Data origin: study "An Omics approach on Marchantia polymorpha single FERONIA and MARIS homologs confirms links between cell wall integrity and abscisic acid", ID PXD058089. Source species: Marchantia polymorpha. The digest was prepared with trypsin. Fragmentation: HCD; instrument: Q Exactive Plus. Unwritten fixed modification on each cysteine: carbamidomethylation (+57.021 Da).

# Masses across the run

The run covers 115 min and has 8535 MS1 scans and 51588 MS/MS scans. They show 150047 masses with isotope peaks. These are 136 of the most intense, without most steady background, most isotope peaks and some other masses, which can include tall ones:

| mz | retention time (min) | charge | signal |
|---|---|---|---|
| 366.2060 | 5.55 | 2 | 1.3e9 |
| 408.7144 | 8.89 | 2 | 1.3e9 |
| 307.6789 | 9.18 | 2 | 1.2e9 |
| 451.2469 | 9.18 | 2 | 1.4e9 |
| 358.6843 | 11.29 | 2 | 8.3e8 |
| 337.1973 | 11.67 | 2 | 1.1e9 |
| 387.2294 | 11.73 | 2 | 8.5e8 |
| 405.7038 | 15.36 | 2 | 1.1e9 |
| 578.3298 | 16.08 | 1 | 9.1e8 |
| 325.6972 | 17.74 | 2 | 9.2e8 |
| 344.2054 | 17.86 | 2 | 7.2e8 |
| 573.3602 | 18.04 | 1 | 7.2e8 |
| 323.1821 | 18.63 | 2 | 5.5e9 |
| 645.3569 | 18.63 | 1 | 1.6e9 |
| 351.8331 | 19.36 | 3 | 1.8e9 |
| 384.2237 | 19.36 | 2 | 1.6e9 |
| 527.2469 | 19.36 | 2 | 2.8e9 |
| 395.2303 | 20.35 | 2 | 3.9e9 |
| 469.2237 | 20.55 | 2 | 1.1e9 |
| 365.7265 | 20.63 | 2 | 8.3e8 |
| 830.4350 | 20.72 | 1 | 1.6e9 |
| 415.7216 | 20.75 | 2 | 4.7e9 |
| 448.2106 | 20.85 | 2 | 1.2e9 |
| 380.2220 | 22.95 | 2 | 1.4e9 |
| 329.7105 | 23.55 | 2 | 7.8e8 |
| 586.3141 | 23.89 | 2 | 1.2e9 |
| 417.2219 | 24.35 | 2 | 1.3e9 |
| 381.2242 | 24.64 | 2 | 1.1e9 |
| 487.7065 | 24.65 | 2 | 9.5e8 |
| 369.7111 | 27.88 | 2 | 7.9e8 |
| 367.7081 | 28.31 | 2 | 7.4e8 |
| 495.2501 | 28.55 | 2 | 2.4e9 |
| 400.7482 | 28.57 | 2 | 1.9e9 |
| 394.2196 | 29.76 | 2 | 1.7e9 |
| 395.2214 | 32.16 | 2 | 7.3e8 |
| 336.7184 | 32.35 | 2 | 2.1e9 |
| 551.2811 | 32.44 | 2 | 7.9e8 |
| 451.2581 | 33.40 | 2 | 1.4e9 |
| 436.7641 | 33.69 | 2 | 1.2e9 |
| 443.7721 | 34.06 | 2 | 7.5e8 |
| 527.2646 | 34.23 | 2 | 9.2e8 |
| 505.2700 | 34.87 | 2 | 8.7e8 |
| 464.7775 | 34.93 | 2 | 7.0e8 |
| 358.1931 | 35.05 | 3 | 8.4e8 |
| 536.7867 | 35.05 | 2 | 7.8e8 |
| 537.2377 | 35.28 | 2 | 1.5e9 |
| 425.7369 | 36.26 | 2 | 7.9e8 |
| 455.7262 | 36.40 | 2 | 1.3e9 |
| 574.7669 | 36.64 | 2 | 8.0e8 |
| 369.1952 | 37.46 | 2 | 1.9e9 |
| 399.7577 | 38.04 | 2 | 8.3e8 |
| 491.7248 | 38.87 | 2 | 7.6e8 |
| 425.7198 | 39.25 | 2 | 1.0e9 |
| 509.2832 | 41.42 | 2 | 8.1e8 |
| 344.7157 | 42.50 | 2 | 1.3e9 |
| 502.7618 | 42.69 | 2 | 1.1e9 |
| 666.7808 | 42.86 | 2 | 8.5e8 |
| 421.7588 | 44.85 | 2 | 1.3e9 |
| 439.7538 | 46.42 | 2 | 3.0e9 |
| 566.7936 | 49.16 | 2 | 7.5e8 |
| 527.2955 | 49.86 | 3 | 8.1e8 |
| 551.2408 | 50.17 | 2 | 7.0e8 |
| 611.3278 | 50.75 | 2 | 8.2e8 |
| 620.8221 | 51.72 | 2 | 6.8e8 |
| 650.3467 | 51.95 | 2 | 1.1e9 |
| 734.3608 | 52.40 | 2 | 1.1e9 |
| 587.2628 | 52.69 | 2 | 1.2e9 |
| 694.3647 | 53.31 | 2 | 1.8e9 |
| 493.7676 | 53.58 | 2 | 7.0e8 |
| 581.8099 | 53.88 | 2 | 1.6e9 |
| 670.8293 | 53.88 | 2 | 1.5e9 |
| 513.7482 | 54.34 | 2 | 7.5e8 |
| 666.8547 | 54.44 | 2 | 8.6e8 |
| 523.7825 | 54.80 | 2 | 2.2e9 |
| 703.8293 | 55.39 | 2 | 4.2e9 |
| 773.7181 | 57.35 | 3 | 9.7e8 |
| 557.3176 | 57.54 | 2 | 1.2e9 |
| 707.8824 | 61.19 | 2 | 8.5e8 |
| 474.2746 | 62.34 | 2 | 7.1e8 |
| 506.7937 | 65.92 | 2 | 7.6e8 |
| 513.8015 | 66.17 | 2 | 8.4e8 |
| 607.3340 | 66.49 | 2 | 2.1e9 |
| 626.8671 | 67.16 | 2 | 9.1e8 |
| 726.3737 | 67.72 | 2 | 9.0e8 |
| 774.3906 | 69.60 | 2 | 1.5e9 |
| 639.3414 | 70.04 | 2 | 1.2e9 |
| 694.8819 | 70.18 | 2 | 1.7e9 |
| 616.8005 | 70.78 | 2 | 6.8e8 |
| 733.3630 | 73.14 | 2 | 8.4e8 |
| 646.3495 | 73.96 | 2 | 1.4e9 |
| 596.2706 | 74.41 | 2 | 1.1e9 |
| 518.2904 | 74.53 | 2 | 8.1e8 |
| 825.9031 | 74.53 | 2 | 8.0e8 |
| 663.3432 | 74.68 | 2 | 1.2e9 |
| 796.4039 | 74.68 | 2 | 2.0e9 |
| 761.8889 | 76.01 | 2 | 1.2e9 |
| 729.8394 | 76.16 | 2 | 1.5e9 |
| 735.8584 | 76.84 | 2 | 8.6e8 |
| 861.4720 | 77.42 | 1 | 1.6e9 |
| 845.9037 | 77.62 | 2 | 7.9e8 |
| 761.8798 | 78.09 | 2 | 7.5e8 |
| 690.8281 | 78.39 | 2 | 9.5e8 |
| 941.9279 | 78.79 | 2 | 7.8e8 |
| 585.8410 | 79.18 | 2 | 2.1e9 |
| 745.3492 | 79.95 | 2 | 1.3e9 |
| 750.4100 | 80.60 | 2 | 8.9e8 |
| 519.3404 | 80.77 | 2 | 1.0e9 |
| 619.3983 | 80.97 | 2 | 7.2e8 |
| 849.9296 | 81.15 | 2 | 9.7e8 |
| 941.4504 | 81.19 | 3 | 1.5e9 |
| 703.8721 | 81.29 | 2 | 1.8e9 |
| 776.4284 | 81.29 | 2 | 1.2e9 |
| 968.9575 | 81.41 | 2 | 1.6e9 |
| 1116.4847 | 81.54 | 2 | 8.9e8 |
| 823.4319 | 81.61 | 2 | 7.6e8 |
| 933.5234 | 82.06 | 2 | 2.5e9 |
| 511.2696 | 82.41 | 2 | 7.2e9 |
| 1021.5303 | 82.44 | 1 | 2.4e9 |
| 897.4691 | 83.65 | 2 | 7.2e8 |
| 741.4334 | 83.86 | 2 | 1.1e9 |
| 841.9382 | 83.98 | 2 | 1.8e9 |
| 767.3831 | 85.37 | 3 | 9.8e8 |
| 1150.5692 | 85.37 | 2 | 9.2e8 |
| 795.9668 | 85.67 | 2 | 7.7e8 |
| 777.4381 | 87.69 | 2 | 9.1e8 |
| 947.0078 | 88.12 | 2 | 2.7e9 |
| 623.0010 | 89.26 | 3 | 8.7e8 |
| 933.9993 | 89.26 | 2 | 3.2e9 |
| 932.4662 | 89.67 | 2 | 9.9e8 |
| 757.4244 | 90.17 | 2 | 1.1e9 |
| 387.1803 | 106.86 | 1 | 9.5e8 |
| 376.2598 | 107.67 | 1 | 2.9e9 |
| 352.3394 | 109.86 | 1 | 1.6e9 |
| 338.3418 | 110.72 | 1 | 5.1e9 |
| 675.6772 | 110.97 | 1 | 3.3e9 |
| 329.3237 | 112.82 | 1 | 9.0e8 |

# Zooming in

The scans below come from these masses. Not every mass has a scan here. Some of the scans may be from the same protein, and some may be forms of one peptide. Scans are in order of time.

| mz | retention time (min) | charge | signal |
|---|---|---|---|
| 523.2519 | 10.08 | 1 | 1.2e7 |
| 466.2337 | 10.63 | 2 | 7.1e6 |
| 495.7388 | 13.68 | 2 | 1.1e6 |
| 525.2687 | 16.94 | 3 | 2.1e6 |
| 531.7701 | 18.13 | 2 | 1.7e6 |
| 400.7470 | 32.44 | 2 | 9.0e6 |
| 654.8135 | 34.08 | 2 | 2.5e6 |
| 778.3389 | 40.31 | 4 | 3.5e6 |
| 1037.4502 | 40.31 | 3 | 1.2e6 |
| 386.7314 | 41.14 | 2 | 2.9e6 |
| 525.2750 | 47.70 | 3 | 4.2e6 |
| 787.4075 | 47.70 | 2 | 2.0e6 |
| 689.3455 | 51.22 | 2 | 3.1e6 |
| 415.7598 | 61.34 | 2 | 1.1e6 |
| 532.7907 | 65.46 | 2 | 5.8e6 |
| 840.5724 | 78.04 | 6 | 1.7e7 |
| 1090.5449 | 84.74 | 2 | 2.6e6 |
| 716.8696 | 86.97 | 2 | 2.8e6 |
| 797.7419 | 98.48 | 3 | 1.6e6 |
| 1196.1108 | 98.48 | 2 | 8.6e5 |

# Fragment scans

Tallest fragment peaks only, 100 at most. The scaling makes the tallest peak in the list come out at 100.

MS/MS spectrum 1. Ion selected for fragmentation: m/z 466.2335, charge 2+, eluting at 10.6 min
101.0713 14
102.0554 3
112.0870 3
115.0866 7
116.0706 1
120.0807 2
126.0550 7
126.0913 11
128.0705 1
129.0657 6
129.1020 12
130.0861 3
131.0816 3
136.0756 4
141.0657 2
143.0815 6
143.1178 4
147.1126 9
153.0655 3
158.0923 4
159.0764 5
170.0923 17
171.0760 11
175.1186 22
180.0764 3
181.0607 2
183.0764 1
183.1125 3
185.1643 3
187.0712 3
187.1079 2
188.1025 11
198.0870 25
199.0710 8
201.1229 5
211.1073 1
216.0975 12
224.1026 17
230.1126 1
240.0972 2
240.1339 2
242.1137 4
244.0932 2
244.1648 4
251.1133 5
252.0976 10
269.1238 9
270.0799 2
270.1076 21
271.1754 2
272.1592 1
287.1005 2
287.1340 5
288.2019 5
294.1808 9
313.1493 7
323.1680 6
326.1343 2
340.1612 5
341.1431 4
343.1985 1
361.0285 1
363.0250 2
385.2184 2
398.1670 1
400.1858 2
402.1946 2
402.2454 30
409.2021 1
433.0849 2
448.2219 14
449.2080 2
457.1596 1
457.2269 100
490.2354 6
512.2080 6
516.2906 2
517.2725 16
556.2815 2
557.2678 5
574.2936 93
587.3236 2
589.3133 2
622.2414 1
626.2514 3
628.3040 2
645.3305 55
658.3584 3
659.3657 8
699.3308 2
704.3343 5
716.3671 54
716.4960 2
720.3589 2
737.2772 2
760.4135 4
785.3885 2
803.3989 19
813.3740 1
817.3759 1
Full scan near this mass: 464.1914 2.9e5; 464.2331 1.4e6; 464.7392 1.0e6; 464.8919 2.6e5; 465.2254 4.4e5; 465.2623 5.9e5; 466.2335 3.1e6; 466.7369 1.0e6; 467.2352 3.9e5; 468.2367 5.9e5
Best hit: QSAAGDNLR
Confidence in the match: 99%
From: UDP-glucose:glycoprotein glucosyltransferase (AXG93_3678s1030, A0A176WAF0)
Assigned peaks:
101.0713 → a1
112.0870 → imm R-NH3
115.0866 → internal-AA-CO
129.0657 → internal-AG
131.0816 → internal-SA-CO
141.0657 → internal-SA-H2O
143.0815 → internal-AA
158.0923 → y1-NH3
159.0764 → internal-SA
175.1186 → y1
188.1025 → a2
198.0870 → b2-H2O
199.0710 → b2-NH3
216.0975 → b2
230.1126 → internal-SAA
244.0932 → internal-AGD
269.1238 → b3-H2O
270.1076 → b3-NH3
271.1754 → y2-NH3
287.1005 → internal-GDN
287.1340 → b3
288.2019 → y2
323.1680 → y6 2+
340.1612 → b4-H2O
341.1431 → b4-NH3
385.2184 → y3-NH3
398.1670 → b5-NH3
402.2454 → y3
457.2269 → precursor-H2O 2+
512.2080 → b6-H2O
517.2725 → y4
556.2815 → y5-H2O
557.2678 → y5-NH3
574.2936 → y5
626.2514 → b7-H2O
628.3040 → y6-NH3
645.3305 → y6
716.3671 → y7
785.3885 → y8-H2O
803.3989 → y8

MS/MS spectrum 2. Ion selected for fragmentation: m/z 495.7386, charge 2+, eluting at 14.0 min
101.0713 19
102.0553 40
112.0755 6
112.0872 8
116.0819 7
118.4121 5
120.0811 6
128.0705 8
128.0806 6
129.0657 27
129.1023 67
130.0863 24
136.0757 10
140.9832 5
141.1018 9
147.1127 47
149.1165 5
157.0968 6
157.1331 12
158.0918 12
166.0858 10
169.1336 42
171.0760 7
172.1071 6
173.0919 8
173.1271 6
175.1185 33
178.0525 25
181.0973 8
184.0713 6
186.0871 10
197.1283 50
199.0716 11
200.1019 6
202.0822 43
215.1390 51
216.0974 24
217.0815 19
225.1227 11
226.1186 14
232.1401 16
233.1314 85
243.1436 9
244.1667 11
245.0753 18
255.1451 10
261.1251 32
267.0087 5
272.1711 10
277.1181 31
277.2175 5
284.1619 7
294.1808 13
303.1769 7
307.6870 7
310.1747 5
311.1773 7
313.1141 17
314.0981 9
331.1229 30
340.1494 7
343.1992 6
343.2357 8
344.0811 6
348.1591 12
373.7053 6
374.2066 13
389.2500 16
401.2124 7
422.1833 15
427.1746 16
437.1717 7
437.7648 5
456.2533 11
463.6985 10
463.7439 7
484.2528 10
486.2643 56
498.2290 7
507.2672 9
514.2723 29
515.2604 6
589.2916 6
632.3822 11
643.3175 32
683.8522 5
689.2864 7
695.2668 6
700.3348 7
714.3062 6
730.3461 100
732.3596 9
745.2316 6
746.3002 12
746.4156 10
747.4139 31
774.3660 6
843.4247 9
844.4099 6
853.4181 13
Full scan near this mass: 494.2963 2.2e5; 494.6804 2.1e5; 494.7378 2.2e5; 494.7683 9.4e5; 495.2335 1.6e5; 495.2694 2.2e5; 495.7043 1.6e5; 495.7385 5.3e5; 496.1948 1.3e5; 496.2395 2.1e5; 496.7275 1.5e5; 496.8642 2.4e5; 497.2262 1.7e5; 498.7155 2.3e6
Best hit: M(ox)LSEGGQPR
Confidence in the match: 99%
From: UDP-glucose:glycoprotein glucosyltransferase (AXG93_3678s1030, A0A176WAF0)
Assigned peaks:
101.0713 → imm Q
102.0553 → imm E
112.0872 → imm R-NH3
158.0918 → y1-NH3
175.1185 → y1
197.1283 → b2-CH4SO
233.1314 → a2
255.1451 → y2-NH3
261.1251 → b2
272.1711 → y2
284.1619 → b3-CH4SO
331.1229 → internal-SEGG
348.1591 → b3
514.2723 → y5
643.3175 → y6
730.3461 → y7
843.4247 → y8

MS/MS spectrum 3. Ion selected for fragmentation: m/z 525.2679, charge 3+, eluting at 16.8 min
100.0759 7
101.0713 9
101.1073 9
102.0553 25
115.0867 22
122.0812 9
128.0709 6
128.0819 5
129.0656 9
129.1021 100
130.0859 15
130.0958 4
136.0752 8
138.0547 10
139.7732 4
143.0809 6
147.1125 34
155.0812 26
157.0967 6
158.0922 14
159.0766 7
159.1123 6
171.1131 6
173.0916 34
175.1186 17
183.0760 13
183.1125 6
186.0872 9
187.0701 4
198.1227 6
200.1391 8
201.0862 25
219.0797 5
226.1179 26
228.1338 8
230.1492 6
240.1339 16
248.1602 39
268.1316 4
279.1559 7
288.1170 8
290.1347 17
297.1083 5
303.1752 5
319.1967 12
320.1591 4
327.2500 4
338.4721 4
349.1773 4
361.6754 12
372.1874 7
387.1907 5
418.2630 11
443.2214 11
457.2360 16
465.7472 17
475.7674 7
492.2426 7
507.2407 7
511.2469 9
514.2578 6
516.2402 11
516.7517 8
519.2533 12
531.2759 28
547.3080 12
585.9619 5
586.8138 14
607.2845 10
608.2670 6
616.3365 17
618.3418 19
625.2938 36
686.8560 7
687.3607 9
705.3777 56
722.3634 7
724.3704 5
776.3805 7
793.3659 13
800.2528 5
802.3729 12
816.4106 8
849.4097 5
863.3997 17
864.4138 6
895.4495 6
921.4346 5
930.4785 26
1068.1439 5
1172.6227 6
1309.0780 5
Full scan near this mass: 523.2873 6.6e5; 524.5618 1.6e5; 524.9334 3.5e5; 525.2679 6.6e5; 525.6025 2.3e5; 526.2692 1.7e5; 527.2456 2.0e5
Best hit: EAAEKNPQSAEVATK at M+1
Confidence in the match: 99%
From: RNA-polymerase II-associated protein 3-like C-terminal domain-containing protein (Mp_5g17360, A0AAF6BJB7)
Assigned peaks:
101.0713 → imm Q
101.1073 → imm K
102.0553 → a1
115.0867 → internal-AA-CO
129.1021 → y1-H2O
130.0859 → y1-NH3
143.0809 → internal-AA
147.1125 → y1
159.0766 → internal-SA
171.1131 → internal-VA
173.0916 → a2
183.0760 → b2-H2O
198.1227 → internal-PQ-CO
201.0862 → b2
226.1179 → internal-PQ
230.1492 → y2-H2O
248.1602 → y2
288.1170 → internal-SAE
319.1967 → y3
361.6754 → b7-H2O 2+
372.1874 → internal-EKN
418.2630 → y4
443.2214 → internal-AEKN
457.2360 → y9-NH3 2+
465.7472 → y9 2+
511.2469 → b5-H2O
514.2578 → y10-NH3 2+
519.2533 → precursor-NH3 3+
547.3080 → y5
586.8138 → y11 2+
618.3418 → y6
625.2938 → b6-H2O
686.8560 → y13 2+
687.3607 → y7-H2O
705.3777 → y7
722.3634 → y14 2+
816.4106 → y8-NH3
930.4785 → y9
1172.6227 → y11

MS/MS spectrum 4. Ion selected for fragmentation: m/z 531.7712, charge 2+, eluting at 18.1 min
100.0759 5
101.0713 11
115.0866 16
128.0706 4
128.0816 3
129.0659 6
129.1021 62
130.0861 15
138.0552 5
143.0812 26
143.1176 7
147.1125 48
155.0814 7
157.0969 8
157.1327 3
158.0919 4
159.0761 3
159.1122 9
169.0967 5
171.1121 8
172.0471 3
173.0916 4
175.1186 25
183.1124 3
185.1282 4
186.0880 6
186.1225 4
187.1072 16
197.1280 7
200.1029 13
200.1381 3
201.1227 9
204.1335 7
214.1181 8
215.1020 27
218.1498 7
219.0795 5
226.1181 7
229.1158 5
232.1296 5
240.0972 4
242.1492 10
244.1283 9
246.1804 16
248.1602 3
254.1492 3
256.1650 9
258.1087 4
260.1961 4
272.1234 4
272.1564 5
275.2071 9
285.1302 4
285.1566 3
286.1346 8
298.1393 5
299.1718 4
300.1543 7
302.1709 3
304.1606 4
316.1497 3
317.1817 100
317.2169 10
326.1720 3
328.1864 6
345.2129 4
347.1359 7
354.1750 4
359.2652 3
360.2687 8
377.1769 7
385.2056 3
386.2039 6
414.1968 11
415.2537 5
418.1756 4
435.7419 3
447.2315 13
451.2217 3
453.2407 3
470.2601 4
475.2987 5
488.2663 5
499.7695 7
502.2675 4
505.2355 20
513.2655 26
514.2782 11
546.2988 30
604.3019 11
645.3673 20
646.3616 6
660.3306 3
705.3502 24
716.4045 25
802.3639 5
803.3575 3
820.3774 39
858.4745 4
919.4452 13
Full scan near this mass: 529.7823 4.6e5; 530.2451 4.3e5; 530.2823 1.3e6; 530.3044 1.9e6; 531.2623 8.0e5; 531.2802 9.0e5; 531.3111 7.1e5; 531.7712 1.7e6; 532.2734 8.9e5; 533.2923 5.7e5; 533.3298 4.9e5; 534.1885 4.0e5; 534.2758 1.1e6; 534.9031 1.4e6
Best hit: AGAM(ox)AVVTNGR
Confidence in the match: 99%
From: UDP-glucose:glycoprotein glucosyltransferase (AXG93_3678s1030, A0A176WAF0)
Assigned peaks:
101.0713 → a2
129.0659 → b2
158.0919 → y1-NH3
175.1186 → y1
200.1029 → b3
347.1359 → b4
354.1750 → b5-CH4SO
418.1756 → b5
447.2315 → y4
499.7695 → precursor-CH4SO 2+
546.2988 → y5
645.3673 → y6
716.4045 → y7

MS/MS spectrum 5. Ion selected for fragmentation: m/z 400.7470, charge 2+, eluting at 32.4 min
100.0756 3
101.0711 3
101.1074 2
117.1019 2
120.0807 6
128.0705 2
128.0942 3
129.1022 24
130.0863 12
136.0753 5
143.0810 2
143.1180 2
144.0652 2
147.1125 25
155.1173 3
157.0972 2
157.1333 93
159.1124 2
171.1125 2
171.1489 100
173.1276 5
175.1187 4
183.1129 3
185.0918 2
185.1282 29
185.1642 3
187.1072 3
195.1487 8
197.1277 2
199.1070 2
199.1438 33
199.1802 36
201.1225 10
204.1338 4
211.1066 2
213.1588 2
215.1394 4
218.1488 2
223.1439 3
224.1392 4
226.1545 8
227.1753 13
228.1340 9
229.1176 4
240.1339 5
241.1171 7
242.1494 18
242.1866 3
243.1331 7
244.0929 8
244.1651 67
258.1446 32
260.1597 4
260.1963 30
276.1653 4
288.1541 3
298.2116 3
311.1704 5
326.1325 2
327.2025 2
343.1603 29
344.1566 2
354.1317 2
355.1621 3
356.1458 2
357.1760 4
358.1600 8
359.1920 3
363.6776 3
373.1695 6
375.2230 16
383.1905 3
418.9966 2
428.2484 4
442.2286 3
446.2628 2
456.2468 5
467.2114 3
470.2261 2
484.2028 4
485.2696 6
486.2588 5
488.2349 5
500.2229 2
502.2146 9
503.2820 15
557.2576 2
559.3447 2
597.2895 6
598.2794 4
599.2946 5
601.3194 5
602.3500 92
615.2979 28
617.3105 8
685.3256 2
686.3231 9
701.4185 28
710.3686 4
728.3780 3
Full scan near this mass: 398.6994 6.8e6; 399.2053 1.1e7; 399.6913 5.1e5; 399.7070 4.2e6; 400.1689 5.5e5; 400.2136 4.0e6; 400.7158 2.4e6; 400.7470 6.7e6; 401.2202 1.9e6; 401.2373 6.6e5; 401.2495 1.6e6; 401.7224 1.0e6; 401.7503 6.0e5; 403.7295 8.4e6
Best hit: VVVQDLK
Confidence in the match: 99%
From: UDP-glucose:glycoprotein glucosyltransferase (AXG93_3678s1030, A0A176WAF0)
Assigned peaks:
101.0711 → imm Q
101.1074 → imm K
129.1022 → y1-H2O
130.0863 → y1-NH3
147.1125 → y1
171.1489 → a2
199.1438 → b2
242.1866 → y2-H2O
260.1963 → y2
298.2116 → b3
327.2025 → internal-VVQ
343.1603 → internal-VQD
357.1760 → internal-QDL
375.2230 → y3
442.2286 → internal-VVQD
456.2468 → internal-VQDL
485.2696 → y4-H2O
486.2588 → y4-NH3
503.2820 → y4
602.3500 → y5
701.4185 → y6

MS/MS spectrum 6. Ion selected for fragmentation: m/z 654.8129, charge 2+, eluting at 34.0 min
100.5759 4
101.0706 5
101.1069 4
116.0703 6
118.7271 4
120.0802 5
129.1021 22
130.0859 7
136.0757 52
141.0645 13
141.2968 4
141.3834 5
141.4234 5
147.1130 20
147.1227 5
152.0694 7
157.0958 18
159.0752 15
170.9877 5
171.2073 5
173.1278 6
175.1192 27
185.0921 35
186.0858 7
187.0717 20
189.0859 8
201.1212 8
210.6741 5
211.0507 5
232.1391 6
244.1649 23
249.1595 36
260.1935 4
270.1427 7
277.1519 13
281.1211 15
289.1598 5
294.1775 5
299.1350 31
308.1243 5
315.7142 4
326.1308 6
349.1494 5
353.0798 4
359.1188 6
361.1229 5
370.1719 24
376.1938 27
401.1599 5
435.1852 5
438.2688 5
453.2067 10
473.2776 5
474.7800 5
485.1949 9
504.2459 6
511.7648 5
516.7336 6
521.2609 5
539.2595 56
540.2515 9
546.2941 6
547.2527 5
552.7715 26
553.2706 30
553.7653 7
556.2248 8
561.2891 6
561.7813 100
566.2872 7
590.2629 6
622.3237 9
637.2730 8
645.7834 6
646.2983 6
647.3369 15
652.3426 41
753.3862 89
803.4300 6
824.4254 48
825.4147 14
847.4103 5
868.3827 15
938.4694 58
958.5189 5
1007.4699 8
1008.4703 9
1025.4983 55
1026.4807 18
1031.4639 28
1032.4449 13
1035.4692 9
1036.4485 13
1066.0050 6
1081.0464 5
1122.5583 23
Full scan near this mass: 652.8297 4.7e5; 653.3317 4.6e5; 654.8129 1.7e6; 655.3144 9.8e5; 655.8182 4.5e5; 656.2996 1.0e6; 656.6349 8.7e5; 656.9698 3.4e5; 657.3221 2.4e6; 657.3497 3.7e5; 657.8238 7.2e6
Best hit: ADPSNATLYSNR
Confidence in the match: 99%
From: RNA-polymerase II-associated protein 3-like C-terminal domain-containing protein (Mp_5g17360, A0AAF6BJB7)
Assigned peaks:
136.0757 → imm Y
157.0958 → internal-PS-CO
159.0752 → a2
175.1192 → y1
185.0921 → internal-PS
186.0858 → internal-NA
187.0717 → b2
289.1598 → y2
299.1350 → internal-PSN
370.1719 → internal-PSNA
376.1938 → y3
485.1949 → b5
504.2459 → y9-H2O 2+
539.2595 → y4
552.7715 → y10-H2O 2+
553.2706 → y10-NH3 2+
561.7813 → y10 2+
646.2983 → precursor-NH3 2+
652.3426 → y5
753.3862 → y6
824.4254 → y7
938.4694 → y8
1008.4703 → y9-NH3
1025.4983 → y9
1122.5583 → y10

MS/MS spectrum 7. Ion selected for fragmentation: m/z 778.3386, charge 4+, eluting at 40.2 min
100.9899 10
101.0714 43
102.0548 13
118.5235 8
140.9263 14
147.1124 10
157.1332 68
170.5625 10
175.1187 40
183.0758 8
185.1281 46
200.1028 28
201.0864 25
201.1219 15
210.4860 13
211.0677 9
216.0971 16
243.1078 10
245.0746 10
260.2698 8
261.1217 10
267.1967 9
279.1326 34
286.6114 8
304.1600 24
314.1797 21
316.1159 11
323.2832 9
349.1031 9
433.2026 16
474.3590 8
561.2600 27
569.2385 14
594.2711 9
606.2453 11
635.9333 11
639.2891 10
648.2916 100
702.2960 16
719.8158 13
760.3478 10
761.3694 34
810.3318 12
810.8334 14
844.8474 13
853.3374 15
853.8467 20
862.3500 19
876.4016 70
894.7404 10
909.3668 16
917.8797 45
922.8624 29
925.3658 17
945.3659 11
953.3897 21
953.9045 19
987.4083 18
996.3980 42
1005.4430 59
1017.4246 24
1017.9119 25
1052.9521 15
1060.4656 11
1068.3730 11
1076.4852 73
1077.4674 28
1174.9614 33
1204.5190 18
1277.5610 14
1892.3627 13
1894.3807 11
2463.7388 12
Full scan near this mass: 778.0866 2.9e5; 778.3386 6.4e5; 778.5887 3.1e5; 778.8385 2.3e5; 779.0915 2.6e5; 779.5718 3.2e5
Best hit: AIDDSEEKKGDDSDNSQAQAEDLSQEER at M+1
Confidence in the match: 99%
From: UDP-glucose:glycoprotein glucosyltransferase (AXG93_3678s1030, A0A176WAF0)
Assigned peaks:
101.0714 → imm Q
102.0548 → imm E
157.1332 → a2
175.1187 → y1
183.0758 → internal-AE-H2O
185.1281 → b2
200.1028 → internal-QA
201.0864 → internal-AE
201.1219 → internal-LS
216.0971 → internal-SQ
245.0746 → internal-ED
304.1600 → y2
433.2026 → y3
561.2600 → y4
635.9333 → b18 3+
648.2916 → y5
702.2960 → b20 3+
761.3694 → y6
810.3318 → b15 2+
810.8334 → b15 2+ 13C
844.8474 → b16-H2O 2+
853.8467 → b16 2+
876.4016 → y7
909.3668 → b17-NH3 2+
917.8797 → b17 2+
953.3897 → b18 2+
1005.4430 → y8
1017.4246 → b19 2+
1052.9521 → b20 2+
1076.4852 → y9

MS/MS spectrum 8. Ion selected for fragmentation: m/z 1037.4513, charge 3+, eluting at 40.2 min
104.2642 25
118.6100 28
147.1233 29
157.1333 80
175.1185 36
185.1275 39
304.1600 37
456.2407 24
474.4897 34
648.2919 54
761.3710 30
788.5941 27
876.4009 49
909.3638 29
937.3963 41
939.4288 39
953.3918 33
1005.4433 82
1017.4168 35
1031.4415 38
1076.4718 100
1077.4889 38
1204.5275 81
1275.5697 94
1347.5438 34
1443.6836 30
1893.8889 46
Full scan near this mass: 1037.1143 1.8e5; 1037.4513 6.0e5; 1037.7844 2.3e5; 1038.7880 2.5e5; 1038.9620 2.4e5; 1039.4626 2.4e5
Best hit: AIDDSEEKKGDDSDNSQAQAEDLSQEER at M+1
Confidence in the match: 90%
From: UDP-glucose:glycoprotein glucosyltransferase (AXG93_3678s1030, A0A176WAF0)
Assigned peaks:
157.1333 → a2
175.1185 → y1
185.1275 → b2
304.1600 → y2
648.2919 → y5
761.3710 → y6
876.4009 → y7
909.3638 → b17-NH3 2+
937.3963 → y25 3+
953.3918 → b18 2+
1005.4433 → y8
1017.4168 → b19 2+
1031.4415 → precursor-NH3 3+
1076.4718 → y9
1204.5275 → y10
1275.5697 → y11

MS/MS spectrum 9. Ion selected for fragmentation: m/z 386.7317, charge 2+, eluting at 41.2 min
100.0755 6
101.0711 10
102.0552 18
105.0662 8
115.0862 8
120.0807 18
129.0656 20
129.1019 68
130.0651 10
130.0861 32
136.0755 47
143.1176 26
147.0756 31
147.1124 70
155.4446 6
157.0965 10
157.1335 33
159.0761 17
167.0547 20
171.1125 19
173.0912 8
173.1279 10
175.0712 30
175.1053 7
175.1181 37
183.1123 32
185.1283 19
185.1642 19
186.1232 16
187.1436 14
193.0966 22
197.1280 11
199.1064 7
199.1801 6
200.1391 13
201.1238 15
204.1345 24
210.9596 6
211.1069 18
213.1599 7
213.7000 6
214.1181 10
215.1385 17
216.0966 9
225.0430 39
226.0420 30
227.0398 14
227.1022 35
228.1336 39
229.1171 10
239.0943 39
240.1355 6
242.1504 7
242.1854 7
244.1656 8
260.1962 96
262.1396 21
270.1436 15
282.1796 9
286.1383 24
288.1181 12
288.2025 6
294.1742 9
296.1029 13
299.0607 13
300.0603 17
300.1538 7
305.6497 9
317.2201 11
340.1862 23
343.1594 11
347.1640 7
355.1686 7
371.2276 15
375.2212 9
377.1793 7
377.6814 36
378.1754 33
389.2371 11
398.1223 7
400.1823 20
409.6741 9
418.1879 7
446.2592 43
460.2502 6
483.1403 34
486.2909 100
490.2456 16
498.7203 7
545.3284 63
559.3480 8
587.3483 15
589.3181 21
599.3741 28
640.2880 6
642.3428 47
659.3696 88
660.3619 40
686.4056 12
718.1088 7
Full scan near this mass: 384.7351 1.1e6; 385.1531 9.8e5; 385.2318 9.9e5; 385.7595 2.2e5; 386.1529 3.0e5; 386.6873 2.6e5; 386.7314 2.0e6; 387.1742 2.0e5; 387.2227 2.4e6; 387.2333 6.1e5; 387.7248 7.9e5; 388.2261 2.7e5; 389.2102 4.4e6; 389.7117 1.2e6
Best hit: INVGELK
Confidence in the match: 99%
From: UDP-glucose:glycoprotein glucosyltransferase (AXG93_3678s1030, A0A176WAF0)
Assigned peaks:
102.0552 → imm E
129.1019 → y1-H2O
130.0861 → y1-NH3
147.1124 → y1
200.1391 → a2
211.1069 → b2-NH3
228.1336 → b2
242.1854 → y2-H2O
260.1962 → y2
286.1383 → internal-VGE
300.1538 → internal-GEL
371.2276 → y3-H2O
389.2371 → y3
400.1823 → internal-NVGE
446.2592 → y4
545.3284 → y5
642.3428 → y6-NH3
659.3696 → y6

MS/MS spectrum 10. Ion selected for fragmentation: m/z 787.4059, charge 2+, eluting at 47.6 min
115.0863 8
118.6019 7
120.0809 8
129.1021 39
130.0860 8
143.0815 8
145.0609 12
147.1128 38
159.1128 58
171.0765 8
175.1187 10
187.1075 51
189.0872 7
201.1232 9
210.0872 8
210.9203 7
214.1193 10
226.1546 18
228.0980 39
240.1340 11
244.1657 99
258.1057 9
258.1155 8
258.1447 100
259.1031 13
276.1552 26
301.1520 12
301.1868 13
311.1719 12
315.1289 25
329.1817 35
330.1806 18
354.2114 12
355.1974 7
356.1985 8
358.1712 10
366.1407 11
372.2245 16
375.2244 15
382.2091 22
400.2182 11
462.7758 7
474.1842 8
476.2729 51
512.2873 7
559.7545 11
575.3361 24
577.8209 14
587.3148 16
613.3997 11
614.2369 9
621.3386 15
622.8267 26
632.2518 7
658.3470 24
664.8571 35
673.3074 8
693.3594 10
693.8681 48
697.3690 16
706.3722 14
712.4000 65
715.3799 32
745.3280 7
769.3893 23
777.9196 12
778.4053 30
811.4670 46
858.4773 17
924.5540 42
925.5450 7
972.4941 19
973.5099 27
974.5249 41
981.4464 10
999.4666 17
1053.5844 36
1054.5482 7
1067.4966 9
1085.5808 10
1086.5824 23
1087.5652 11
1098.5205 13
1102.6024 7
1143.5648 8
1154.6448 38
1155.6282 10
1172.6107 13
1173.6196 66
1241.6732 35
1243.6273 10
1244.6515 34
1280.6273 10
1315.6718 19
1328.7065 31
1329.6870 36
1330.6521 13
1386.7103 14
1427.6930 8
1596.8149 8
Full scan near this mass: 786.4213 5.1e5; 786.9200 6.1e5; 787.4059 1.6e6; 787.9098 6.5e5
Best hit: GSTSSTELVHVTVEK
Confidence in the match: 99%
From: RNA-polymerase II-associated protein 3-like C-terminal domain-containing protein (Mp_5g17360, A0AAF6BJB7)
Assigned peaks:
129.1021 → y1-H2O
130.0860 → y1-NH3
145.0609 → b2
147.1128 → y1
171.0765 → internal-ST-H2O
189.0872 → internal-ST
201.1232 → internal-VT
228.0980 → b3-H2O
258.1447 → y2-H2O
276.1552 → y2
315.1289 → b4-H2O
375.2244 → y3
462.7758 → y8 2+
476.2729 → y4
575.3361 → y5
577.8209 → y10 2+
621.3386 → y11 2+
632.2518 → b7-H2O
664.8571 → y12 2+
706.3722 → y13-H2O 2+
712.4000 → y6
715.3799 → y13 2+
745.3280 → b8-H2O
778.4053 → precursor-H2O 2+
811.4670 → y7
924.5540 → y8
999.4666 → b10
1053.5844 → y9
1154.6448 → y10
1241.6732 → y11
1328.7065 → y12
1427.6930 → b14

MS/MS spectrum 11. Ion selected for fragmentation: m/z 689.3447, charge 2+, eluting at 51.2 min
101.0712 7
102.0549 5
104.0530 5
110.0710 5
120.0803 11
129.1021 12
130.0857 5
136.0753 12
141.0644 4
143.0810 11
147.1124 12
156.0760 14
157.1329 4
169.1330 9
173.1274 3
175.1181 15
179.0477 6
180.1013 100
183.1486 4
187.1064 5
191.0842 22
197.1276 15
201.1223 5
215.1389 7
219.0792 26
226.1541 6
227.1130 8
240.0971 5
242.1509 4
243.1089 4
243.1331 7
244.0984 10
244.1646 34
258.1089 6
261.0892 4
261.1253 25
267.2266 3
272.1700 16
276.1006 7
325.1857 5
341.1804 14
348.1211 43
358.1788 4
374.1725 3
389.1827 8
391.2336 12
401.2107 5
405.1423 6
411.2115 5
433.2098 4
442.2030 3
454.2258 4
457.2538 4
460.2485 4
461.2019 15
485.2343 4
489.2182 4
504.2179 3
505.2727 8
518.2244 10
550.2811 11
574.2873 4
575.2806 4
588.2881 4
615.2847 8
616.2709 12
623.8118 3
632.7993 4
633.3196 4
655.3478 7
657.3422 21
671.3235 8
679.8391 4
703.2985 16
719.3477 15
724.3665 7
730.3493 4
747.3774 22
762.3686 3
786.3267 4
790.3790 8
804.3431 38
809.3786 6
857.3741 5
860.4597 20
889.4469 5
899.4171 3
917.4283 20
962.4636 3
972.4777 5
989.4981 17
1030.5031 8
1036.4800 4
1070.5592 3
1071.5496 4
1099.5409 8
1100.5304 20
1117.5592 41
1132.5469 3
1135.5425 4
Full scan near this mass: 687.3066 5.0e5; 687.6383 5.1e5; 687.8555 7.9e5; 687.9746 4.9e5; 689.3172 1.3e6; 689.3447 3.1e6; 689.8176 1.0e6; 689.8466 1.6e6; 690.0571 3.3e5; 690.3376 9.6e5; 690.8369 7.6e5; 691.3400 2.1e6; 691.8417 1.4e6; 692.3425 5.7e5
Best hit: LM(ox)QEINQNFPK
Confidence in the match: 99%
From: UDP-glucose:glycoprotein glucosyltransferase (AXG93_3678s1030, A0A176WAF0)
Assigned peaks:
101.0712 → imm Q
102.0549 → imm E
104.0530 → imm M
120.0803 → imm F
129.1021 → y1-H2O
130.0857 → y1-NH3
147.1124 → y1
197.1276 → b2-CH4SO
226.1541 → y2-H2O
244.1646 → y2
261.1253 → b2
325.1857 → b3-CH4SO
389.1827 → b3
391.2336 → y3
405.1423 → internal-M(ox)QE
454.2258 → b4-CH4SO
485.2343 → internal-QEIN
504.2179 → internal-NQNF
505.2727 → y4
518.2244 → b4
550.2811 → y9-H2O 2+
632.7993 → y10 2+
657.3422 → precursor-CH4SO 2+
730.3493 → y6-NH3
747.3774 → y6
860.4597 → y7
972.4777 → y8-NH3
989.4981 → y8
1099.5409 → y9-H2O
1100.5304 → y9-NH3
1117.5592 → y9

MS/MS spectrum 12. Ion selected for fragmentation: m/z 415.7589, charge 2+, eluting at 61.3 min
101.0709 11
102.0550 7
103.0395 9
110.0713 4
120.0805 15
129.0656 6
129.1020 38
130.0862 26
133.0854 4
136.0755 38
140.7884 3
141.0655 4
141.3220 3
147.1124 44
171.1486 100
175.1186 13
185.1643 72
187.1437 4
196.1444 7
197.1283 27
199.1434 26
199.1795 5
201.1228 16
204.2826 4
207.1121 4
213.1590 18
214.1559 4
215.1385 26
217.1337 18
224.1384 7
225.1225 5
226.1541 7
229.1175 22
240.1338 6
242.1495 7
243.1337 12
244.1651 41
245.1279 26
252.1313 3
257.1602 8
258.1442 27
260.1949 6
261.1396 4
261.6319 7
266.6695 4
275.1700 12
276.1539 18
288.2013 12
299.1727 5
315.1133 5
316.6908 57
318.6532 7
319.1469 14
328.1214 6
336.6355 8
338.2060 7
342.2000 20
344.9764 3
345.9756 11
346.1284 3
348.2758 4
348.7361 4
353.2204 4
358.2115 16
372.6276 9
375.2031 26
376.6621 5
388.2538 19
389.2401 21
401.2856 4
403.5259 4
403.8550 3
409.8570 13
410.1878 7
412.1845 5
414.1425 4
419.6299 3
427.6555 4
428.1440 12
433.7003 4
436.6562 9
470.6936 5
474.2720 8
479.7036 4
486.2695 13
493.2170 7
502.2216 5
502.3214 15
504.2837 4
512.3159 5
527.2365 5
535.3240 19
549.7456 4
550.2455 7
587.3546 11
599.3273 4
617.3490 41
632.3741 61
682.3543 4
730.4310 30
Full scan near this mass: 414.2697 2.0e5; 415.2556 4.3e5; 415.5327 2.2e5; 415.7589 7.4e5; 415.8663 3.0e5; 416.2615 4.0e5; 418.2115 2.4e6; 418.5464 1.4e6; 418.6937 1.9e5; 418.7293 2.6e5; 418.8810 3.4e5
Best hit: VVPFLQK
Confidence in the match: 85%
From: UDP-glucose:glycoprotein glucosyltransferase (AXG93_3678s1030, A0A176WAF0)
Assigned peaks:
101.0709 → imm Q
120.0805 → imm F
129.1020 → y1-H2O
130.0862 → y1-NH3
147.1124 → y1
171.1486 → a2
199.1434 → b2
257.1602 → y2-H2O
258.1442 → y2-NH3
275.1700 → y2
316.6908 → y5 2+
358.2115 → internal-PFL
388.2538 → y3
486.2695 → internal-PFLQ
535.3240 → y4
632.3741 → y5

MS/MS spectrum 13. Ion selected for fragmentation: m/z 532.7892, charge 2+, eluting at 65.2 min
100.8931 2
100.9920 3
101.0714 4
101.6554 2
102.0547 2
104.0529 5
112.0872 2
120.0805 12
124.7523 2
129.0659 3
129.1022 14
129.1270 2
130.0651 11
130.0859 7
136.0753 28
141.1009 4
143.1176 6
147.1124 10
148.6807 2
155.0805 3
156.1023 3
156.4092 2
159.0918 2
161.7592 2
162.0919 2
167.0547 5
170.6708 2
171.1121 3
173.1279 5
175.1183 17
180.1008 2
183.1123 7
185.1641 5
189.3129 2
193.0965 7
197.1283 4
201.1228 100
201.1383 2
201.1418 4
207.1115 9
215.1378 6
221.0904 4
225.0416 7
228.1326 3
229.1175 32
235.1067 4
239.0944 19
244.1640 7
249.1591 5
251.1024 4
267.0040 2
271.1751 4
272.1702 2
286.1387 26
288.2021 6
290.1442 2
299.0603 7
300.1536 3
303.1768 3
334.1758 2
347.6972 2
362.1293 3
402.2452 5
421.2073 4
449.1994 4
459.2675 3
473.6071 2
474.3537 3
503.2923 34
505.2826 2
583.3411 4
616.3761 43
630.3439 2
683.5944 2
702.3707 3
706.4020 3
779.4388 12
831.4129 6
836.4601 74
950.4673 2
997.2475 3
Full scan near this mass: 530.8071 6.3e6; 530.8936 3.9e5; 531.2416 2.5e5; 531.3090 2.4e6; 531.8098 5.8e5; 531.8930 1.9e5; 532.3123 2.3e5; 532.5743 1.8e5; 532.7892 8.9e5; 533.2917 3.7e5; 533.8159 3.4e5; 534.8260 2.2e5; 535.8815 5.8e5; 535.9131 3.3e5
Best hit: DLGYLTVQR
Confidence in the match: 99%
From: UDP-glucose:glycoprotein glucosyltransferase (AXG93_3678s1030, A0A176WAF0)
Assigned peaks:
101.0714 → imm Q
112.0872 → imm R-NH3
136.0753 → imm Y
143.1176 → internal-LG-CO
171.1121 → internal-LG
175.1183 → y1
193.0965 → internal-GY-CO
197.1283 → internal-LT-H2O
201.1228 → a2
215.1378 → internal-LT
221.0904 → internal-GY
228.1326 → internal-VQ
229.1175 → b2
286.1387 → b3
303.1768 → y2
334.1758 → internal-LGY
402.2452 → y3
421.2073 → a4
449.1994 → b4
503.2923 → y4
616.3761 → y5
779.4388 → y6
836.4601 → y7

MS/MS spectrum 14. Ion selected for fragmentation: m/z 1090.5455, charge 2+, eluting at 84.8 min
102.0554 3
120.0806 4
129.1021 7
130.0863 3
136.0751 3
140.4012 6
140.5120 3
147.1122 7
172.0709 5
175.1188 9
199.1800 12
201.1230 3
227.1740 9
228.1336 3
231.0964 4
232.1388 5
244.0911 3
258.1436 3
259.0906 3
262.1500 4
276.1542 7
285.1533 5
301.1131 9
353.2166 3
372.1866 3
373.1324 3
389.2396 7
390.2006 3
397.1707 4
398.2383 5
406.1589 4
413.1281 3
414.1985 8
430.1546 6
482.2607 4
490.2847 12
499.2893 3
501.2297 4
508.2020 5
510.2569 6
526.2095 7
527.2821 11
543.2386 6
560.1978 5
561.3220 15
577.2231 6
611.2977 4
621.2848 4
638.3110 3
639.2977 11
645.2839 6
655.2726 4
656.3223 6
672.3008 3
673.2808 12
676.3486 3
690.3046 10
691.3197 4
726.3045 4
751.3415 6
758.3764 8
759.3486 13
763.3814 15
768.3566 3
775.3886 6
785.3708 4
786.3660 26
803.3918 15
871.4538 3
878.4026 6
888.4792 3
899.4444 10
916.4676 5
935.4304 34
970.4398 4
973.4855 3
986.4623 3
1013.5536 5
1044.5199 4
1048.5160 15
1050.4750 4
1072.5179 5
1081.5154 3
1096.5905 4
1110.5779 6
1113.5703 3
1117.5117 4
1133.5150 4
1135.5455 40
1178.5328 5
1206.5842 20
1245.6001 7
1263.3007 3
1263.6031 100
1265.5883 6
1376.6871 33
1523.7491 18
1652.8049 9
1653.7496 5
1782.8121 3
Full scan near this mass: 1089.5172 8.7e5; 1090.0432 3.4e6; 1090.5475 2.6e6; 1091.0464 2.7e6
Best hit: LLGNEEFIGASLGDSDATLEK at M+1
Confidence in the match: 99%
From: UDP-glucose:glycoprotein glucosyltransferase (AXG93_3678s1030, A0A176WAF0)
Assigned peaks:
102.0554 → imm E
120.0806 → imm F
129.1021 → y1-H2O
130.0863 → y1-NH3
147.1122 → y1
172.0709 → internal-GN
199.1800 → a2
201.1230 → internal-SL
227.1740 → b2
231.0964 → internal-EE-CO
244.0911 → internal-NE
258.1436 → y2-H2O
259.0906 → internal-EE
276.1542 → y2
285.1533 → internal-LGN
301.1131 → internal-GNE
373.1324 → internal-NEE
389.2396 → y3
390.2006 → internal-EFI
398.2383 → b4
406.1589 → internal-EEF
414.1985 → internal-LGNE
430.1546 → internal-GNEE
490.2847 → y4
499.2893 → a5
510.2569 → b5-NH3
527.2821 → b5
561.3220 → y5
638.3110 → b6-H2O
639.2977 → b6-NH3
656.3223 → b6
676.3486 → y6
763.3814 → y7
785.3708 → b7-H2O
786.3660 → b7-NH3
803.3918 → b7
878.4026 → y8
888.4792 → a8
899.4444 → b8-NH3
916.4676 → b8
935.4304 → y9
973.4855 → b9
1044.5199 → b10
1048.5160 → y10
1081.5154 → precursor-NH3 2+
1135.5455 → y11
1206.5842 → y12
1245.6001 → y13-H2O
1263.6031 → y13
1376.6871 → y14
1523.7491 → y15
1652.8049 → y16

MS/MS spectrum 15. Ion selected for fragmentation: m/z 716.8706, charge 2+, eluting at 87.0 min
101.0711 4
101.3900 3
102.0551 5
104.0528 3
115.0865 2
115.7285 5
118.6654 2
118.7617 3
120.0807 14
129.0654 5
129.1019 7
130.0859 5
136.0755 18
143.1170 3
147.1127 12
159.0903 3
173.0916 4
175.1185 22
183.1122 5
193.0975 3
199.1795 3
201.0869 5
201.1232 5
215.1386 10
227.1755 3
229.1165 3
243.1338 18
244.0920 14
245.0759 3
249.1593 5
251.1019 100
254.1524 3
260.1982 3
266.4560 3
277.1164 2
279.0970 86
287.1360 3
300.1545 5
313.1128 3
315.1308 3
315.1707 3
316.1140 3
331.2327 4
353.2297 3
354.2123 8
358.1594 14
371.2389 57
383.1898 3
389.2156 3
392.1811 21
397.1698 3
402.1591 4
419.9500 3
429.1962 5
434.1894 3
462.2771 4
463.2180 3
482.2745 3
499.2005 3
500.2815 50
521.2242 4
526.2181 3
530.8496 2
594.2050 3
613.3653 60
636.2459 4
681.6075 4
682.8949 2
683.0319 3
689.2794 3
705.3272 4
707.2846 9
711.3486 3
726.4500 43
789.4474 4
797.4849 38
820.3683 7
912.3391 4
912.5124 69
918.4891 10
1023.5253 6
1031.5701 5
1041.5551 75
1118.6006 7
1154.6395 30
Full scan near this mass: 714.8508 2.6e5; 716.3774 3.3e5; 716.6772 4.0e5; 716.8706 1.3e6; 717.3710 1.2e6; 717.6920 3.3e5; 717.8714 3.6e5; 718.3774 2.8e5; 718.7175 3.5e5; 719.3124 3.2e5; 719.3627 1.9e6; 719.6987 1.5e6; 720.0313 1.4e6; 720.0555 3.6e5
Best hit: DYLEDALLEPVR
Confidence in the match: 99%
From: UDP-glucose:glycoprotein glucosyltransferase (AXG93_3678s1030, A0A176WAF0)
Assigned peaks:
102.0551 → imm E
136.0755 → imm Y
175.1185 → y1
199.1795 → internal-LL-CO
215.1386 → internal-LE-CO
227.1755 → internal-LL
243.1338 → internal-LE
245.0759 → internal-ED
251.1019 → a2
279.0970 → b2
300.1545 → internal-DAL
316.1140 → internal-EDA
353.2297 → y3-H2O
354.2123 → y3-NH3
358.1594 → internal-LED
371.2389 → y3
392.1811 → b3
429.1962 → internal-LEDA
482.2745 → y4-H2O
500.2815 → y4
521.2242 → b4
613.3653 → y5
636.2459 → b5
689.2794 → b6-H2O
707.2846 → b6
726.4500 → y6
797.4849 → y7
820.3683 → b7
912.5124 → y8
1041.5551 → y9
1154.6395 → y10

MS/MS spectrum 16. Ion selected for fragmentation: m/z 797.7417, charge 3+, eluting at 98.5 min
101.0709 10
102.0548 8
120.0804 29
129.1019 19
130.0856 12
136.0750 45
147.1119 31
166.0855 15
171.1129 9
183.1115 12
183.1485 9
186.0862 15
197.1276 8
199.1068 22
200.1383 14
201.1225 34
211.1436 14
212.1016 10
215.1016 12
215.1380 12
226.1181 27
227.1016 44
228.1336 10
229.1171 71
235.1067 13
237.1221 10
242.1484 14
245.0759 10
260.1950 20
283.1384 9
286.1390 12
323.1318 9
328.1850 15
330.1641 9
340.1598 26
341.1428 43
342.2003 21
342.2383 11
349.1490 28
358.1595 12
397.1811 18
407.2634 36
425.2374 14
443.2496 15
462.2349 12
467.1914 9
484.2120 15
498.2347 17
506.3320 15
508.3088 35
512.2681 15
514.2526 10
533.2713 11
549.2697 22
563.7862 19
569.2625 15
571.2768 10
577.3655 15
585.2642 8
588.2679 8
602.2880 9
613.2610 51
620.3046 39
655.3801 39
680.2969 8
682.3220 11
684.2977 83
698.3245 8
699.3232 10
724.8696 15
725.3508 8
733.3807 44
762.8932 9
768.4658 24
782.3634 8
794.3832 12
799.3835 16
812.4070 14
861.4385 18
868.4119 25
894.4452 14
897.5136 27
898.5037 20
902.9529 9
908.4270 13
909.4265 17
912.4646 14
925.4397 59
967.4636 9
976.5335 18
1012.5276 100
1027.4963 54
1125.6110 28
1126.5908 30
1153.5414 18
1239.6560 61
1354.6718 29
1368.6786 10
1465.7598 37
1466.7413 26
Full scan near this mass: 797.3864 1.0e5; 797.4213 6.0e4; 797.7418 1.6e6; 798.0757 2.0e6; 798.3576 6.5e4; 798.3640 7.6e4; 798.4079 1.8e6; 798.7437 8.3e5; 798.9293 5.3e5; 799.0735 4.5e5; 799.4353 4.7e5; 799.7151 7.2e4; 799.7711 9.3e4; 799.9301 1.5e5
Best hit: LDLTSGPQNPENIDELFTFLK
Confidence in the match: 99%
From: RNA-polymerase II-associated protein 3-like C-terminal domain-containing protein (Mp_5g17360, A0AAF6BJB7)
Assigned peaks:
101.0709 → imm Q
102.0548 → imm E
120.0804 → imm F
129.1019 → y1-H2O
130.0856 → y1-NH3
147.1119 → y1
201.1225 → a2
229.1171 → b2
260.1950 → y2
283.1384 → internal-GPQ
323.1318 → internal-NPE-H2O
330.1641 → internal-DLT
340.1598 → internal-PQN
341.1428 → internal-NPE
342.2003 → b3
358.1595 → internal-IDE
397.1811 → internal-GPQN
407.2634 → y3
425.2374 → b4-H2O
443.2496 → b4
508.3088 → y4
512.2681 → b5-H2O
655.3801 → y5
680.2969 → internal-PQNPEN
724.8696 → y12-NH3 2+
733.3807 → y12 2+
768.4658 → y6
812.4070 → b8
894.4452 → y15-NH3 2+
897.5136 → y7
902.9529 → y15 2+
909.4265 → b9-NH3
1012.5276 → y8
1125.6110 → y9
1239.6560 → y10
1465.7598 → y12

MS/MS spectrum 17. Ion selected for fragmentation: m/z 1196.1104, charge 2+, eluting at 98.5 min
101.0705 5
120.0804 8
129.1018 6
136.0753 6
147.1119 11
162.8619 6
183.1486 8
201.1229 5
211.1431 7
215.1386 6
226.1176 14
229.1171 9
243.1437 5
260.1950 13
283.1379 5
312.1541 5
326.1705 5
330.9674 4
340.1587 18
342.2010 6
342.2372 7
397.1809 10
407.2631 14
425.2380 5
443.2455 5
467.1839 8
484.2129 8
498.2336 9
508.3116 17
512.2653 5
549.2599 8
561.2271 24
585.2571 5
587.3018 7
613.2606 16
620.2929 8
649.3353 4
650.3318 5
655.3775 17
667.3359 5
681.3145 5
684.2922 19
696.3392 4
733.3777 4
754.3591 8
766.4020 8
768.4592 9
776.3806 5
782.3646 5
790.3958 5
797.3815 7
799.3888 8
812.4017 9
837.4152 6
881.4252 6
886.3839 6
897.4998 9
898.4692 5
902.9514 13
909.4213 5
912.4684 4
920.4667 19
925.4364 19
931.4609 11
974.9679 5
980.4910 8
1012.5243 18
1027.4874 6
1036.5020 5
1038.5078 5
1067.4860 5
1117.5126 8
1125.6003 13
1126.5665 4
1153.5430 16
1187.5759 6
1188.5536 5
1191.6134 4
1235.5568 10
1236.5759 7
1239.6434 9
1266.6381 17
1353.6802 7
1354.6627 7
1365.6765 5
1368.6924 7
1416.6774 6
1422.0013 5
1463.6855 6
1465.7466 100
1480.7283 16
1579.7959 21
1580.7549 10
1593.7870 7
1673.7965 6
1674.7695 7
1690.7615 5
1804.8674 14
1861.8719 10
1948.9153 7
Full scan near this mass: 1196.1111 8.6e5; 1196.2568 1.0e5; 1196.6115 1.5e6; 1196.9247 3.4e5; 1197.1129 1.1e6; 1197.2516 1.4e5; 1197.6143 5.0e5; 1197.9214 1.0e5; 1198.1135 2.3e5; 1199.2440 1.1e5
The same neutral mass as scan 16, at another charge and at about the same time. Shared peaks include scan 16's y6, y7, y8, y9, y10, y12, y12 2+ and y15 2+.
Best hit: LDLTSGPQNPENIDELFTFLK
Confidence in the match: 99%
From: RNA-polymerase II-associated protein 3-like C-terminal domain-containing protein (Mp_5g17360, A0AAF6BJB7)
Assigned peaks:
101.0705 → imm Q
120.0804 → imm F
129.1018 → y1-H2O
147.1119 → y1
201.1229 → a2
229.1171 → b2
260.1950 → y2
283.1379 → internal-GPQ
340.1587 → internal-PQN
342.2010 → b3
397.1809 → internal-GPQN
407.2631 → y3
425.2380 → b4-H2O
443.2455 → b4
508.3116 → y4
512.2653 → b5-H2O
587.3018 → b6
655.3775 → y5
733.3777 → y12 2+
768.4592 → y6
790.3958 → y13 2+
812.4017 → b8
897.4998 → y7
902.9514 → y15 2+
909.4213 → b9-NH3
931.4609 → y16 2+
974.9679 → y17 2+
1012.5243 → y8
1125.6003 → y9
1187.5759 → precursor-NH3 2+
1239.6434 → y10
1368.6924 → y11
1465.7466 → y12
1579.7959 → y13
Apparently also in the isolation window: VAGGPLGDVVDPIYPGGSFDPLNLAEDPDTFAELK (3+), giving b8 667.3359, b9 766.4020, y8 920.4667, b11 980.4910

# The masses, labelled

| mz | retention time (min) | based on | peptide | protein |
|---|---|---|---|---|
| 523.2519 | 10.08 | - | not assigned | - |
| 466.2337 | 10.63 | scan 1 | QSAAGDNLR | UDP-glucose:glycoprotein glucosyltransferase (A0A176WAF0) |
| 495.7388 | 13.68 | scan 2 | M(ox)LSEGGQPR | UDP-glucose:glycoprotein glucosyltransferase (A0A176WAF0) |
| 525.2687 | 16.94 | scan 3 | EAAEKNPQSAEVATK at M+1 | RNA-polymerase II-associated protein 3-like C-terminal domain-containing protein (A0AAF6BJB7) |
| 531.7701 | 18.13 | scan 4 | AGAM(ox)AVVTNGR | UDP-glucose:glycoprotein glucosyltransferase (A0A176WAF0) |
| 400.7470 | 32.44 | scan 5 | VVVQDLK | UDP-glucose:glycoprotein glucosyltransferase (A0A176WAF0) |
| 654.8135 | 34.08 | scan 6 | ADPSNATLYSNR | RNA-polymerase II-associated protein 3-like C-terminal domain-containing protein (A0AAF6BJB7) |
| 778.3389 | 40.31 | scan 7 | AIDDSEEKKGDDSDNSQAQAEDLSQEER at M+1 | UDP-glucose:glycoprotein glucosyltransferase (A0A176WAF0) |
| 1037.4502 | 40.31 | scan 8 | AIDDSEEKKGDDSDNSQAQAEDLSQEER at M+1 | UDP-glucose:glycoprotein glucosyltransferase (A0A176WAF0) |
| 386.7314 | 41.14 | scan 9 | INVGELK | UDP-glucose:glycoprotein glucosyltransferase (A0A176WAF0) |
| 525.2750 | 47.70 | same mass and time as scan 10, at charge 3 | GSTSSTELVHVTVEK | RNA-polymerase II-associated protein 3-like C-terminal domain-containing protein (A0AAF6BJB7) |
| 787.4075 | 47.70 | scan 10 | GSTSSTELVHVTVEK | RNA-polymerase II-associated protein 3-like C-terminal domain-containing protein (A0AAF6BJB7) |
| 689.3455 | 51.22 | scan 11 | LM(ox)QEINQNFPK | UDP-glucose:glycoprotein glucosyltransferase (A0A176WAF0) |
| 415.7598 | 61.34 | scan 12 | VVPFLQK | UDP-glucose:glycoprotein glucosyltransferase (A0A176WAF0) |
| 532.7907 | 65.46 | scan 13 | DLGYLTVQR | UDP-glucose:glycoprotein glucosyltransferase (A0A176WAF0) |
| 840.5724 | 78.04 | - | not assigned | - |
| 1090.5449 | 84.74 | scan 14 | LLGNEEFIGASLGDSDATLEK at M+1 | UDP-glucose:glycoprotein glucosyltransferase (A0A176WAF0) |
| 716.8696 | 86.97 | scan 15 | DYLEDALLEPVR | UDP-glucose:glycoprotein glucosyltransferase (A0A176WAF0) |
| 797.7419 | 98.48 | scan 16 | LDLTSGPQNPENIDELFTFLK | RNA-polymerase II-associated protein 3-like C-terminal domain-containing protein (A0AAF6BJB7) |
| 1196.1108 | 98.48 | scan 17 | LDLTSGPQNPENIDELFTFLK | RNA-polymerase II-associated protein 3-like C-terminal domain-containing protein (A0AAF6BJB7) |

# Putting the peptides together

- Scans 1, 2, 4, 5, 7, 8, 9, 11, 12, 13, 14 and 15: 11 peptides of UDP-glucose:glycoprotein glucosyltransferase (AXG93_3678s1030, A0A176WAF0). These scans cover residues 295-322, 346-361, 371-381, 726-734, 859-886, 904-915, 938-948, 1250-1256 and 1511-1519 of its 1653 residues.
- Scans 3, 6, 10, 16 and 17: 4 peptides of RNA-polymerase II-associated protein 3-like C-terminal domain-containing protein (Mp_5g17360, A0AAF6BJB7). These scans cover residues 40-51, 104-118, 153-173 and 202-216 of its 319 residues.